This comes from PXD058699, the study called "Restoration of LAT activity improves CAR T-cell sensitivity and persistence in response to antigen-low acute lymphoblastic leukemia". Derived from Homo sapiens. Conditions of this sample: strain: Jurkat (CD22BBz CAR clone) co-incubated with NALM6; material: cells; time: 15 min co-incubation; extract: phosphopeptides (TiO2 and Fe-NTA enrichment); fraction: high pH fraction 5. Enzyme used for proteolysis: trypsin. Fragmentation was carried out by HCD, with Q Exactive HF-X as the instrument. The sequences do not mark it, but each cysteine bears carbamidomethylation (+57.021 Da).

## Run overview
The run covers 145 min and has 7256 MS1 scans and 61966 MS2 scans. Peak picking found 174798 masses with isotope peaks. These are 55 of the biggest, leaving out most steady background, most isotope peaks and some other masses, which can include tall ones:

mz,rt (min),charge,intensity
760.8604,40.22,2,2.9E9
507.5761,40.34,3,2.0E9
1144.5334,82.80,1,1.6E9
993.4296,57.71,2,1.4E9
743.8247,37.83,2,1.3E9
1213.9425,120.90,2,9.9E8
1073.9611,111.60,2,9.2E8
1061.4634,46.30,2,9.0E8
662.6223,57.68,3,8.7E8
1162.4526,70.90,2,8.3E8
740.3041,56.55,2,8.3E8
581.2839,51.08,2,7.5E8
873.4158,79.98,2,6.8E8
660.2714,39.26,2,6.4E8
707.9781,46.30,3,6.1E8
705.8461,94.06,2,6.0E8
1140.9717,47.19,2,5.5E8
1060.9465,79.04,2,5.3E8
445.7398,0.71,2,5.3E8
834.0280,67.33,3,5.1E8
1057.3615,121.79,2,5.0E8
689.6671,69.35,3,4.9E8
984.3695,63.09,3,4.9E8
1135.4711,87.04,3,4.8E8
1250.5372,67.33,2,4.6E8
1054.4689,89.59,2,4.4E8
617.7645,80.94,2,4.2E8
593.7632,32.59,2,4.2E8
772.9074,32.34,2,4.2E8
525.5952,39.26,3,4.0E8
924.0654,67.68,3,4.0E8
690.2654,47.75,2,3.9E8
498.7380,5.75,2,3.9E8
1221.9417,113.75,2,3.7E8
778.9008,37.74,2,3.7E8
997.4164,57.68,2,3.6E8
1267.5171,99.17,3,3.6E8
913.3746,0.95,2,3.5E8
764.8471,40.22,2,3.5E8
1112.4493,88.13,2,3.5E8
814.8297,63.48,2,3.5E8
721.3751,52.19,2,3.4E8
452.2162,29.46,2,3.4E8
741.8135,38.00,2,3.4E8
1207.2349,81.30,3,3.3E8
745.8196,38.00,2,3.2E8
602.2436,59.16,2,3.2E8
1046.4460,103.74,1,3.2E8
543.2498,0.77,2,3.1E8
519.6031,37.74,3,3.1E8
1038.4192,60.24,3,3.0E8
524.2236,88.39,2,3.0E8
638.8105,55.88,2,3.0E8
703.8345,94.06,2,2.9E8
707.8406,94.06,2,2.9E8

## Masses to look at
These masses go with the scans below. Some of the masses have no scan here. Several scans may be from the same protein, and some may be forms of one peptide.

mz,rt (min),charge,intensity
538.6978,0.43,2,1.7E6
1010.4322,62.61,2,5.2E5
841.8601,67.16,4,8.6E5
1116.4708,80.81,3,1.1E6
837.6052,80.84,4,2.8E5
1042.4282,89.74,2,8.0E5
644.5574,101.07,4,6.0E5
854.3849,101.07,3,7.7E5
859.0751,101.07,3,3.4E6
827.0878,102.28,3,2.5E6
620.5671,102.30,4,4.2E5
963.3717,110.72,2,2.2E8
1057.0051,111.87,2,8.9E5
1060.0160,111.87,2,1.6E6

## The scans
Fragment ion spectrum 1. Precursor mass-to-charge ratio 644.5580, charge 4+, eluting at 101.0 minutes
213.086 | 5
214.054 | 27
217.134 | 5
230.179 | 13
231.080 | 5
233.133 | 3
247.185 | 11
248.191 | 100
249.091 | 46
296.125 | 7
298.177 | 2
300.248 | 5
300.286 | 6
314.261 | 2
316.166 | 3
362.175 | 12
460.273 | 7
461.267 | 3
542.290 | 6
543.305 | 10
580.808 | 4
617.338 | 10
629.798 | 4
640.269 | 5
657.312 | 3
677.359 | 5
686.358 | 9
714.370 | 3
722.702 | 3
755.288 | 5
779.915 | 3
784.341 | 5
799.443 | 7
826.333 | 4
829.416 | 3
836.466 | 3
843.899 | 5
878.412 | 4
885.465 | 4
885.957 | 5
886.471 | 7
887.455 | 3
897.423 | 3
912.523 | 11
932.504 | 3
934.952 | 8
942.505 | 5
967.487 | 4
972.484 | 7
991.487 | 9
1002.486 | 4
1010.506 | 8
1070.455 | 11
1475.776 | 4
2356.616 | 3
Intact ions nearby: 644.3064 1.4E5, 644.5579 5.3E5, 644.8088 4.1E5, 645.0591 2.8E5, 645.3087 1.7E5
Fragment assignments:
213.086: internal DP
230.179: y2-H2O
231.080: b2-H2O
248.191: y2
249.091: b2
298.177: b3-CH4SO
316.166: internal PFA
362.175: b3
460.273: y4
543.305: y5-H3PO4
580.808: b10-H3PO4++
617.338: internal PER(+6.02)LD
629.798: b10++
887.455: y8
932.504: b8-H3PO4
967.487: y17++
1002.486: y9
1475.776: b13-H3PO4
Sequence: TM(+15.99)IIS(+79.97)PER(+6.02)LDPFADGGK(+4.03)T(+79.97)PDPK(+4.03) [probable]
Source protein: Splicing factor 3B subunit 1 (SF3B1, O75533)

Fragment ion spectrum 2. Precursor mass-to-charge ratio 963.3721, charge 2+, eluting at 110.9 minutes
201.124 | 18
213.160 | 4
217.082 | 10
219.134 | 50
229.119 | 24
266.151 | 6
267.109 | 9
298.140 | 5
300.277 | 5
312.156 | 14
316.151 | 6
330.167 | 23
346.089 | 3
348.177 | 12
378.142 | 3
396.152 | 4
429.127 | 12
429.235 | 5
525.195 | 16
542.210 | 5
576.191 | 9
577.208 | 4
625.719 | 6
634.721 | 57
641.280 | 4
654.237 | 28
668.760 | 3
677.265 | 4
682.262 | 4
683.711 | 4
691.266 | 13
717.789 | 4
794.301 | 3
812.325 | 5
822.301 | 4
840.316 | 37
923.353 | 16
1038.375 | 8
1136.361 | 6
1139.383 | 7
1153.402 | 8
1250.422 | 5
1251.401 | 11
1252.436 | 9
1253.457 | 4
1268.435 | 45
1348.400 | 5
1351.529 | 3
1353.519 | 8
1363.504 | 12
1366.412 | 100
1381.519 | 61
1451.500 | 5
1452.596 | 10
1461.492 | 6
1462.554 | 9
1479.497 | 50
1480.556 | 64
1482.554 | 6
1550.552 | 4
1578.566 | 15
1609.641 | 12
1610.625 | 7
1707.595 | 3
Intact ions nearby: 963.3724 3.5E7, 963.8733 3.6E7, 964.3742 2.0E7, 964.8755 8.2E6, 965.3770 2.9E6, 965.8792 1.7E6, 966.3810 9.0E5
Fragment assignments:
201.124: y2-H2O
213.160: internal LV
217.082: internal ES
219.134: y2
229.119: internal DL
267.109: b2
298.140: internal VES-H2O
316.151: internal VES
330.167: y3-H2O
346.089: internal DDD
348.177: y3
378.142: b3-H2O
396.152: b3
429.235: y4-H2O
525.195: b4
577.208: b9-H3PO4++
634.721: b10-H3PO4++
654.237: b5
683.711: b10++
691.266: b11-H3PO4++
812.325: a6
822.301: b6-H2O
840.316: b6
923.353: b7-H3PO4
1038.375: b8-H3PO4
1136.361: b8
1153.402: b9-H3PO4
1268.435: b10-H3PO4
1348.400: b10-H2O
1366.412: b10
1381.519: b11-H3PO4
1451.500: a11
1461.492: b11-H2O
1479.497: b11
1578.566: b12
1609.641: b13-H3PO4
1707.595: b13
Sequence: HEEEEWT(+79.97)DDDLVESL [secure]
Source protein: Cyclin-H (CCNH, P51946)

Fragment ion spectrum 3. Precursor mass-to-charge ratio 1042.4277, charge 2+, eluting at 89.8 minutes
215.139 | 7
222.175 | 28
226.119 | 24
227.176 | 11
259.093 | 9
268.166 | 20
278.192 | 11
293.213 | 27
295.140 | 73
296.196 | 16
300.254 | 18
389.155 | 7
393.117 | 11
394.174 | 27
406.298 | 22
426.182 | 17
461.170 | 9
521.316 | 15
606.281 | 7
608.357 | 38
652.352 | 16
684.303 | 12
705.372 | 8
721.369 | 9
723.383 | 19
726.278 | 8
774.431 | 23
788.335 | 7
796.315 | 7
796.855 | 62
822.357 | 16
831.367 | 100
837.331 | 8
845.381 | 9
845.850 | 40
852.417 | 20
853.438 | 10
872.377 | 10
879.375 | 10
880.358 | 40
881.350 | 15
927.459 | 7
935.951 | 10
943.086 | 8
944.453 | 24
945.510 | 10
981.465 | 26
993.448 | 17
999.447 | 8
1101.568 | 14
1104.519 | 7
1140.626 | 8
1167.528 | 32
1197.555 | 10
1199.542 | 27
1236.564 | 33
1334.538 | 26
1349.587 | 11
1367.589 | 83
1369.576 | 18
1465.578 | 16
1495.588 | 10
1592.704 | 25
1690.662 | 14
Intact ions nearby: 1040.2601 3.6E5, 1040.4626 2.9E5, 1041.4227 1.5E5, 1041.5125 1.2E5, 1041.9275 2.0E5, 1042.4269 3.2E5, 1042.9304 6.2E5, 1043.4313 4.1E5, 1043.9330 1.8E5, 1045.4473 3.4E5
Fragment assignments:
222.175: y2
226.119: internal PQ
227.176: b2
259.093: internal EE
293.213: y3
296.196: b3-H3PO4
393.117: internal S(+79.97)PQ
394.174: b3
406.298: y4
521.316: y5
608.357: y6
652.352: b6-H3PO4
684.303: y13-H3PO4++
705.372: y7-H2O
723.383: y7
796.855: y15-H3PO4++
837.331: y15-NH3++
845.850: y15++
852.417: y8
880.358: y16-H3PO4++
981.465: y9
993.448: precursor-H3PO4++
1167.528: y11
1236.564: y12-H3PO4
1334.538: y12
1367.589: y13-H3PO4
1465.578: y13
1592.704: y15-H3PO4
1690.662: y15
Sequence: LLS(+79.97)PQMS(+79.97)GEEEDSDLAAK(+4.03) [secure]
Source protein: Huntingtin (HTT, P42858)

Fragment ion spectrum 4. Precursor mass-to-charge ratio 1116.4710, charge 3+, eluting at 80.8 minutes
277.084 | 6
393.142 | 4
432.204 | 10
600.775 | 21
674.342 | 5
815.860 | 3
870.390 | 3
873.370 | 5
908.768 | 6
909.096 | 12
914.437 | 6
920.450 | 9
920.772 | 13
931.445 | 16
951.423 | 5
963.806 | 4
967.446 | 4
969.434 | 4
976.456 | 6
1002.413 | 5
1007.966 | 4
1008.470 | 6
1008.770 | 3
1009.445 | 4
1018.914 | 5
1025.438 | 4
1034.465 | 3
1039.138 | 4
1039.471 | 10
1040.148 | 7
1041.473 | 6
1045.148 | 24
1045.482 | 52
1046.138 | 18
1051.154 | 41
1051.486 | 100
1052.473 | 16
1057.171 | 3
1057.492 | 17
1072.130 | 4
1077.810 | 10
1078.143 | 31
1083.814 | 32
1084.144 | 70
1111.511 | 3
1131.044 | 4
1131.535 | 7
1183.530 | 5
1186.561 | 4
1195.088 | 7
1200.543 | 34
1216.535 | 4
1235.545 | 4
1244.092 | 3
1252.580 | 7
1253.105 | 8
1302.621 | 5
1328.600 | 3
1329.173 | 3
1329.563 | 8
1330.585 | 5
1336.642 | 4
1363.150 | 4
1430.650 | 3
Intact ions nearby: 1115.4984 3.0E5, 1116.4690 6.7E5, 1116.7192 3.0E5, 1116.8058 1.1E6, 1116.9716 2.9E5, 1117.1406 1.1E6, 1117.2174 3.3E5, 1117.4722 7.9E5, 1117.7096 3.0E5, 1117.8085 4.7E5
Fragment assignments:
393.142: b4-H3PO4
432.204: y3
600.775: y10++
674.342: y5
815.860: y14++
873.370: y15++
931.445: y7
951.423: y16++
1007.966: y17++
1008.470: y17++ 13C
1025.438: b18-H3PO4++
1057.492: y18++
1083.814: precursor-H3PO4+++
1084.144: precursor-H3PO4+++ 13C
1131.044: y19++
1183.530: y10-NH3
1186.561: y20-NH3++
1195.088: y20++
1200.543: y10
1244.092: y21-NH3++
1252.580: y21++
1329.563: y11
1336.642: y23-H3PO4++
1430.650: y12
Sequence: (-17.03)-QPS(+79.97)DSS(+79.97)VDKFVLRDEATEPGDQENKPCR [uncertain] or (-17.03)-QPSDS(+79.97)S(+79.97)VDKFVLRDEATEPGDQENKPCR [outside chance] or (-17.03)-QPS(+79.97)DS(+79.97)SVDKFVLRDEATEPGDQENKPCR [outside chance]
Positional isomers that this scan does not fully resolve.
Source protein: Huntingtin (HTT, P42858)

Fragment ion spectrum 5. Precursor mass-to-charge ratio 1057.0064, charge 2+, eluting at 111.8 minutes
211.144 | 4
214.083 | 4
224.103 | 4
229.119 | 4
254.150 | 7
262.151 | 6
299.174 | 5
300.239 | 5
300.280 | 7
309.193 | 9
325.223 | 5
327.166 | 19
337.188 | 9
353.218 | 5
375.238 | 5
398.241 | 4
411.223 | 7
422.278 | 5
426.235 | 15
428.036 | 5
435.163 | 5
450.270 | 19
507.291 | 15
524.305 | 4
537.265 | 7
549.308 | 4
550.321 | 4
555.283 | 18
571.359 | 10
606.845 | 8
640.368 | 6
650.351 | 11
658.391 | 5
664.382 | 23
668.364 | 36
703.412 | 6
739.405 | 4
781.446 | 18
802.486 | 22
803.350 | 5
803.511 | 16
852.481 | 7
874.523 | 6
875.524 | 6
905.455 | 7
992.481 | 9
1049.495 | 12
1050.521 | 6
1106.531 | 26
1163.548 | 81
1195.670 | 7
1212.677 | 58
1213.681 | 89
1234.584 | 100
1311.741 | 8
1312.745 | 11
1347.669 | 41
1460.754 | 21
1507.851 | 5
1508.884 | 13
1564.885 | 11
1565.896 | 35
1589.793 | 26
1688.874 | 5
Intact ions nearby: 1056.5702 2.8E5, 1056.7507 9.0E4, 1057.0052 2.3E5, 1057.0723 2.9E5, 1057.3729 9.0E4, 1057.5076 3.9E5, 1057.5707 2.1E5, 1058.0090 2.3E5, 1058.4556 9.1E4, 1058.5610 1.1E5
Fragment assignments:
214.083: b3-H3PO4
229.119: internal VE
262.151: y2
299.174: internal IAGG
327.166: b4-H3PO4
375.238: y3
426.235: b5-H3PO4
555.283: b6-H3PO4
571.359: y5
640.368: y6-H2O
658.391: y6
668.364: b7-H3PO4
781.446: b8-H3PO4
852.481: b9-H3PO4
905.455: y8
992.481: y9
1049.495: y10
1106.531: y11
1163.548: y12
1234.584: y13
1347.669: y14
1460.754: y15
1589.793: y16
1688.874: y17
Sequence: S(+79.97)GSIVELIAGGGSSCSPVLSR [favoured] or SGS(+79.97)IVELIAGGGSSCSPVLSR [outside chance]
Positional isomers that this scan does not fully resolve.
Source protein: Huntingtin (HTT, P42858)

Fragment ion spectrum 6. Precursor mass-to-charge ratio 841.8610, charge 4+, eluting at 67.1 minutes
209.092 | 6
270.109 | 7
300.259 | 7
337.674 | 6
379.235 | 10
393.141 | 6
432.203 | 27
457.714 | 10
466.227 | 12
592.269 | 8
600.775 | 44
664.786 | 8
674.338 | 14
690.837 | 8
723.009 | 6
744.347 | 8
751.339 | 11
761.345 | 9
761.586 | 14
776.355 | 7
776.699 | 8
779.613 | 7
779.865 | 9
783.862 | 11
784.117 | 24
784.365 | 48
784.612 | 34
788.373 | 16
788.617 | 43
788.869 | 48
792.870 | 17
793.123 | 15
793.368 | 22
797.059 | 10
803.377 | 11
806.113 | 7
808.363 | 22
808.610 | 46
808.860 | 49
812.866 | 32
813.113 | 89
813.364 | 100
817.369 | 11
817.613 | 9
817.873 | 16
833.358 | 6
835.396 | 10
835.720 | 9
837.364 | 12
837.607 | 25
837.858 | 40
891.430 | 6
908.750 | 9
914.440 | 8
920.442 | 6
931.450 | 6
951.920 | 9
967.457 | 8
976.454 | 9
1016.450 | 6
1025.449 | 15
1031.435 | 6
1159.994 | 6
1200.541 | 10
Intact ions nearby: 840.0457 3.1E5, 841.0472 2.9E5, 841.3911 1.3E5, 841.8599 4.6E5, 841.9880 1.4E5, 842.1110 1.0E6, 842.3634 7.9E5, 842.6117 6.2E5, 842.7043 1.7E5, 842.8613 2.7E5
Fragment assignments:
209.092: b2-NH3
270.109: internal PGD
337.674: y5++
432.203: y3
457.714: y7-NH3++
466.227: y7++
592.269: y10-NH3++
600.775: y10++
674.338: y5
751.339: y13++
797.059: y20+++
803.377: y6
817.369: precursor-H3PO4++++
817.613: precursor-H3PO4++++ 13C
835.396: y21+++
837.364: precursor-H2O++++
837.607: precursor-NH3++++
837.858: precursor-NH3++++ 13C
931.450: y7
1159.994: b20++
1200.541: y10
Sequence: QPS(+79.97)DSS(+79.97)VDKFVLRDEATEPGDQENKPCR [outside chance] or QPSDS(+79.97)S(+79.97)VDKFVLRDEATEPGDQENKPCR [outside chance] or QPS(+79.97)DS(+79.97)SVDKFVLRDEATEPGDQENKPCR [outside chance]
Positional isomers that this scan does not fully resolve.
Source protein: Huntingtin (HTT, P42858)

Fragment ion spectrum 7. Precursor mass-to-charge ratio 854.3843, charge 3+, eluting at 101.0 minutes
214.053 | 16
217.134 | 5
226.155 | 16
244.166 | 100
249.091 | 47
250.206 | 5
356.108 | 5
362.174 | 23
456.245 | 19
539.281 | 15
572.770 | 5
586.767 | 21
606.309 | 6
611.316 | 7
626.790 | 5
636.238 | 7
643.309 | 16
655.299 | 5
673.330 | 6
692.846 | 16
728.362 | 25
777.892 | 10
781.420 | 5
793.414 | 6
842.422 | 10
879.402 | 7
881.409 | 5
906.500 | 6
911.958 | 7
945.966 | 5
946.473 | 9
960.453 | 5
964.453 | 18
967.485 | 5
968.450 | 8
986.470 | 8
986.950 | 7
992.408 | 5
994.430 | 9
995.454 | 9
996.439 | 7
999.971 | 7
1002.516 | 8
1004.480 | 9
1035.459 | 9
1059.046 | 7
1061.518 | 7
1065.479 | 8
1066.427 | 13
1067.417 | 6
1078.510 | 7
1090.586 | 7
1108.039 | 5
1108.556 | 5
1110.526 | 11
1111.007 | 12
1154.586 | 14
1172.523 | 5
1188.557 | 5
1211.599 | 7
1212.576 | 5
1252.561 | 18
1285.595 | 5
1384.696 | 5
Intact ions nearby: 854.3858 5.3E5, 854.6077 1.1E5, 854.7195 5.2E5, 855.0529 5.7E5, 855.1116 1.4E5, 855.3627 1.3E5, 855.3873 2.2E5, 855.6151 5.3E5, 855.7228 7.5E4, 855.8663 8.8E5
Against scan 1, this peptide measures about 14.07 Da lighter. Recurring here: scan 1's b2 and b3. Moved by the same mass, divided by the ion's charge: scan 1's y17++ to 960.453.
Fragment assignments:
226.155: y2-H2O
244.166: y2
249.091: b2
362.174: b3
456.245: y4
539.281: y5-H3PO4
606.309: y12-H3PO4++
611.316: internal PERLD
626.790: b10++
655.299: y12++
781.420: y8-H3PO4
879.402: y8
960.453: y17++
967.485: y10-H3PO4
994.430: y9
1004.480: b18-H3PO4++
1065.479: y10
1108.039: y20-H3PO4++
1110.526: b20-H3PO4++
1154.586: b10-H3PO4
1211.599: y12-H3PO4
1252.561: b10
Sequence: TM(+15.99)IIS(+79.97)PERLDPFADGGKT(+79.97)PDPK [probable]
Source protein: Splicing factor 3B subunit 1 (SF3B1, O75533)

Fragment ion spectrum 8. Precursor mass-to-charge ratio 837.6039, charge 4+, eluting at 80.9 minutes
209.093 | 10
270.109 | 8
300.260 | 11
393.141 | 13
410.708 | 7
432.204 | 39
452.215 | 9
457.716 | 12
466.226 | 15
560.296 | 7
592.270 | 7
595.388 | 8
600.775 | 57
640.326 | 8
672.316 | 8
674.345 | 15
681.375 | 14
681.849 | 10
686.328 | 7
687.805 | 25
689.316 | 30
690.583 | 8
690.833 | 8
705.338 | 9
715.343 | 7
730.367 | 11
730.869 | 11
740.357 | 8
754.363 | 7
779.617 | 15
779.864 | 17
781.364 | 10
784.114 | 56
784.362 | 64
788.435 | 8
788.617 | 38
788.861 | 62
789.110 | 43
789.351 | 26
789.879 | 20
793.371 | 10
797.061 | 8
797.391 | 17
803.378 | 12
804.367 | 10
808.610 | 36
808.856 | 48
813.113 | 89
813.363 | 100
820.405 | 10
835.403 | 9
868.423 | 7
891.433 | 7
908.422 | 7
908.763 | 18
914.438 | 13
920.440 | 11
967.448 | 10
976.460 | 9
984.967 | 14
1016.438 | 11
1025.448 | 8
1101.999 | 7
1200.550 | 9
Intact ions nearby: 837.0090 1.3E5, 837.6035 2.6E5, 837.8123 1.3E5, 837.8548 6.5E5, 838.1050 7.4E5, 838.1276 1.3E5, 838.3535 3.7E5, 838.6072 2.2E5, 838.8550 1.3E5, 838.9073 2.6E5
Fragment assignments:
209.093: b2
270.109: internal PGD
393.141: b4-H3PO4
432.204: y3
457.716: y7-NH3++
466.226: y7++
560.296: y4
592.270: y10-NH3++
600.775: y10++
672.316: y17+++
674.345: y5
705.338: y18+++
754.363: y19+++
797.061: y20+++
797.391: y20+++ 13C
803.378: y6
813.113: precursor-H3PO4++++
813.363: precursor-H3PO4++++ 13C
835.403: y21+++
868.423: y22+++
1025.448: b18-H3PO4++
1200.550: y10
Sequence: (-17.03)-QPS(+79.97)DSS(+79.97)VDKFVLRDEATEPGDQENKPCR [uncertain] or (-17.03)-QPS(+79.97)DS(+79.97)SVDKFVLRDEATEPGDQENKPCR [outside chance] or (-17.03)-QPS(+79.97)DSSVDKFVLRDEAT(+79.97)EPGDQENKPCR [outside chance] or (-17.03)-QPSDS(+79.97)S(+79.97)VDKFVLRDEATEPGDQENKPCR [outside chance]
Positional isomers that this scan does not fully resolve.
Source protein: Huntingtin (HTT, P42858)

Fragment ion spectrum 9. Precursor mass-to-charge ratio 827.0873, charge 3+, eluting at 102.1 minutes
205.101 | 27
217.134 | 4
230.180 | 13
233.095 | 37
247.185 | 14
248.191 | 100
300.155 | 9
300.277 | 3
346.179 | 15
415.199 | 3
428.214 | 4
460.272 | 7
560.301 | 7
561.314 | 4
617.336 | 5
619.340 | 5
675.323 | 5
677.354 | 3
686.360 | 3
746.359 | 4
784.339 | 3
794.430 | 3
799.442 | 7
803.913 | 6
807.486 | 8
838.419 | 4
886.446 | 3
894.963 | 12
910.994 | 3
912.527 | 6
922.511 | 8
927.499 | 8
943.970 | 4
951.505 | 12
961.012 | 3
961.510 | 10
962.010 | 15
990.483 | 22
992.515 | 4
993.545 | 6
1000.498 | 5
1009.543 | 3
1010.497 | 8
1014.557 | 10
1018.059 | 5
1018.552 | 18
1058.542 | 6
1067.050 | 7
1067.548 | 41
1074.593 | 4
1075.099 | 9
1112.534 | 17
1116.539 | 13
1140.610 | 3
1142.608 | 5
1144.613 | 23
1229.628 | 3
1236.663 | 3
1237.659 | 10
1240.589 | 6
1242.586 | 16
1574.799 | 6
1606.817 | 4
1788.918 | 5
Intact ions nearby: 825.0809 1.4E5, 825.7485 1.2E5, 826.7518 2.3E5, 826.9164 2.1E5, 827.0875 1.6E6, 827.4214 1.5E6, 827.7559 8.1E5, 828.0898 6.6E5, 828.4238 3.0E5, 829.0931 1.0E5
Fragment assignments:
205.101: a2
230.180: y2-H2O
233.095: b2
248.191: y2
346.179: b3
460.272: y4
561.314: y5
617.336: internal PER(+6.02)LD
619.340: y12++
794.430: precursor-H3PO4+++
807.486: y8
910.994: b17-H3PO4++
922.511: y9
927.499: y17++
961.510: b18-H3PO4++
962.010: y18-H3PO4++
993.545: y10
1010.497: b18++
1018.552: y19-H3PO4++
1058.542: y19-H2O++
1067.548: y19++
1075.099: y20-H3PO4++
1116.539: b20++
1140.610: y11
1144.613: b10-H3PO4
1237.659: y12
1242.586: b10
1574.799: b14-H3PO4
Sequence: TMIIS(+79.97)PER(+6.02)LDPFADGGK(+4.03)TPDPK(+4.03) [secure]
Source protein: Splicing factor 3B subunit 1 (SF3B1, O75533)

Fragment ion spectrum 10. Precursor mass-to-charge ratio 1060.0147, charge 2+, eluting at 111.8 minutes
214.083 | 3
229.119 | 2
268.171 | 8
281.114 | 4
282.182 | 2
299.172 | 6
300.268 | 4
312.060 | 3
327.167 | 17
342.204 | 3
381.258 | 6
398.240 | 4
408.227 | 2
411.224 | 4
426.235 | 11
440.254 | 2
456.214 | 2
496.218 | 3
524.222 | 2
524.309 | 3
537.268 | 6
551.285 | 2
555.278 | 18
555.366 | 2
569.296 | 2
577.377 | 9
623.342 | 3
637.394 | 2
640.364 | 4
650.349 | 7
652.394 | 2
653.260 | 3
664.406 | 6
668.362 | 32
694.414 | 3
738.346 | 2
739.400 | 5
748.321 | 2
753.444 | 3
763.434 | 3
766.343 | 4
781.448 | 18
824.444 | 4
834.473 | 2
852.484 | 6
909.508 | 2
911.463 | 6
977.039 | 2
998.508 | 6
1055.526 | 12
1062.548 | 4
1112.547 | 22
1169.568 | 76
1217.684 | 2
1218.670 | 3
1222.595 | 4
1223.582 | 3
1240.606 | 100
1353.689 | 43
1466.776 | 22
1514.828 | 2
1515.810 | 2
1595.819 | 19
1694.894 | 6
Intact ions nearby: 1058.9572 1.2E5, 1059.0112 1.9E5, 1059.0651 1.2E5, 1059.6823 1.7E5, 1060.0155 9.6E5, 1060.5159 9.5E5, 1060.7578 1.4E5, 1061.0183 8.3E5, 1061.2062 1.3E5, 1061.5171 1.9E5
Fragment assignments:
214.083: b3-H3PO4
229.119: internal VE
268.171: y2
299.172: internal IAGG
312.060: b3
327.167: b4-H3PO4
342.204: internal IVE
381.258: y3
426.235: b5-H3PO4
496.218: a5
524.222: b5
555.278: b6-H3PO4
577.377: y5
653.260: b6
664.406: y6
668.362: b7-H3PO4
738.346: a7
748.321: b7-H2O
766.343: b7
781.448: b8-H3PO4
824.444: y7
852.484: b9-H3PO4
909.508: b10-H3PO4
911.463: y8
998.508: y9
1055.526: y10
1112.547: y11
1169.568: y12
1222.595: y13-H2O
1223.582: y13-NH3
1240.606: y13
1353.689: y14
1466.776: y15
1595.819: y16
1694.894: y17
Sequence: SGS(+79.97)IVELIAGGGSSCSPVLSR(+6.02) [favoured] or S(+79.97)GSIVELIAGGGSSCSPVLSR(+6.02) [outside chance]
Positional isomers that this scan does not fully resolve.
Source protein: Huntingtin (HTT, P42858)

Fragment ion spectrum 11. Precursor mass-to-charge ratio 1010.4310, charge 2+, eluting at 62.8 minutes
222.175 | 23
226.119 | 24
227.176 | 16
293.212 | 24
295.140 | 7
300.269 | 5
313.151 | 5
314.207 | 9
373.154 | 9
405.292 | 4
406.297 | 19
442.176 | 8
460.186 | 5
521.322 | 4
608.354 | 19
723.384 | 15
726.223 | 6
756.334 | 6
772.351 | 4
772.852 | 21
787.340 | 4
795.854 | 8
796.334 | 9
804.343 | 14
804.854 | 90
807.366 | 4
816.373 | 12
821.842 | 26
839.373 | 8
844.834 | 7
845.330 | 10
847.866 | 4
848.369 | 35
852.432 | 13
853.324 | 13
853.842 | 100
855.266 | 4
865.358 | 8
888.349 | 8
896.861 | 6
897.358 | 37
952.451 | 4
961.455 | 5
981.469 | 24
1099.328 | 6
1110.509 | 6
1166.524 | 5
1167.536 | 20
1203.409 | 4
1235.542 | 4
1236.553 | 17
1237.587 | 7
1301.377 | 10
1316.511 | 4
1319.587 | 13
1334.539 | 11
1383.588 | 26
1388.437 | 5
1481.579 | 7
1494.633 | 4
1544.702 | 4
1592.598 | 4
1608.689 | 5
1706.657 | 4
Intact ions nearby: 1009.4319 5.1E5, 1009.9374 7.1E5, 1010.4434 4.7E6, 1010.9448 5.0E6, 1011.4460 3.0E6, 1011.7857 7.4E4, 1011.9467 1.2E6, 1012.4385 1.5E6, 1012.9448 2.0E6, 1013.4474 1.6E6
Against scan 3, this peptide measures about 63.99 Da lighter. Recurring here: scan 3's y4, y5, y6, y7, y8, y9, y11 and y12.
Fragment assignments:
222.175: y2
226.119: internal PQ
227.176: b2
293.212: y3
295.140: internal SPQ-H2O
313.151: internal SPQ
314.207: b3
373.154: internal PQM(+15.99)
406.297: y4
460.186: internal SPQM(+15.99)
521.322: y5
608.354: y6
723.384: y7
756.334: y14-H3PO4++
804.854: y15-H3PO4++
821.842: y15-CH4SO++
844.834: y15-H2O++
845.330: y15-NH3++
848.369: y16-H3PO4++
852.432: y8
853.842: y15++
865.358: y16-CH4SO++
888.349: y16-H2O++
897.358: y16++
961.455: precursor-H3PO4++
981.469: y9
1110.509: y10
1167.536: y11
1236.553: y12-H3PO4
1316.511: y12-H2O
1334.539: y12
1383.588: y13-H3PO4
1481.579: y13
1592.598: y14-NH3
1608.689: y15-H3PO4
1706.657: y15
Sequence: LLSPQM(+15.99)S(+79.97)GEEEDSDLAAK(+4.03) [probable]
Source protein: Huntingtin (HTT, P42858)

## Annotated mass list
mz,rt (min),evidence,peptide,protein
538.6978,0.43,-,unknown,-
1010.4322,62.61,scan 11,LLSPQM(+15.99)S(+79.97)GEEEDSDLAAK(+4.03),HTT
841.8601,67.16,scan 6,QPS(+79.97)DSS(+79.97)VDKFVLRDEATEPGDQENKPCR (site uncertain),HTT
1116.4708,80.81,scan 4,(-17.03)-QPS(+79.97)DSS(+79.97)VDKFVLRDEATEPGDQENKPCR (site uncertain),HTT
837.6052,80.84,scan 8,(-17.03)-QPS(+79.97)DSS(+79.97)VDKFVLRDEATEPGDQENKPCR (site uncertain),HTT
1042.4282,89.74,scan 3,LLS(+79.97)PQMS(+79.97)GEEEDSDLAAK(+4.03),HTT
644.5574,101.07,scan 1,TM(+15.99)IIS(+79.97)PER(+6.02)LDPFADGGK(+4.03)T(+79.97)PDPK(+4.03),SF3B1
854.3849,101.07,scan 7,TM(+15.99)IIS(+79.97)PERLDPFADGGKT(+79.97)PDPK,SF3B1
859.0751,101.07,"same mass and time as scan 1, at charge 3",TM(+15.99)IIS(+79.97)PER(+6.02)LDPFADGGK(+4.03)T(+79.97)PDPK(+4.03),SF3B1
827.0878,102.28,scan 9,TMIIS(+79.97)PER(+6.02)LDPFADGGK(+4.03)TPDPK(+4.03),SF3B1
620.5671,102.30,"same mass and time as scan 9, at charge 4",TMIIS(+79.97)PER(+6.02)LDPFADGGK(+4.03)TPDPK(+4.03),SF3B1
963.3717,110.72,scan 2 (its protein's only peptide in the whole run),HEEEEWT(+79.97)DDDLVESL,CCNH (rests on one peptide)
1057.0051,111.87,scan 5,S(+79.97)GSIVELIAGGGSSCSPVLSR (site uncertain),HTT
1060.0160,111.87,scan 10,SGS(+79.97)IVELIAGGGSSCSPVLSR(+6.02) (site uncertain),HTT

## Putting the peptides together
- Scans 3, 4, 5, 6, 8, 10 and 11: 3 peptides of Huntingtin (HTT, P42858). These scans cover residues 417-437, 638-665 and 1868-1885 of its 3142 residues.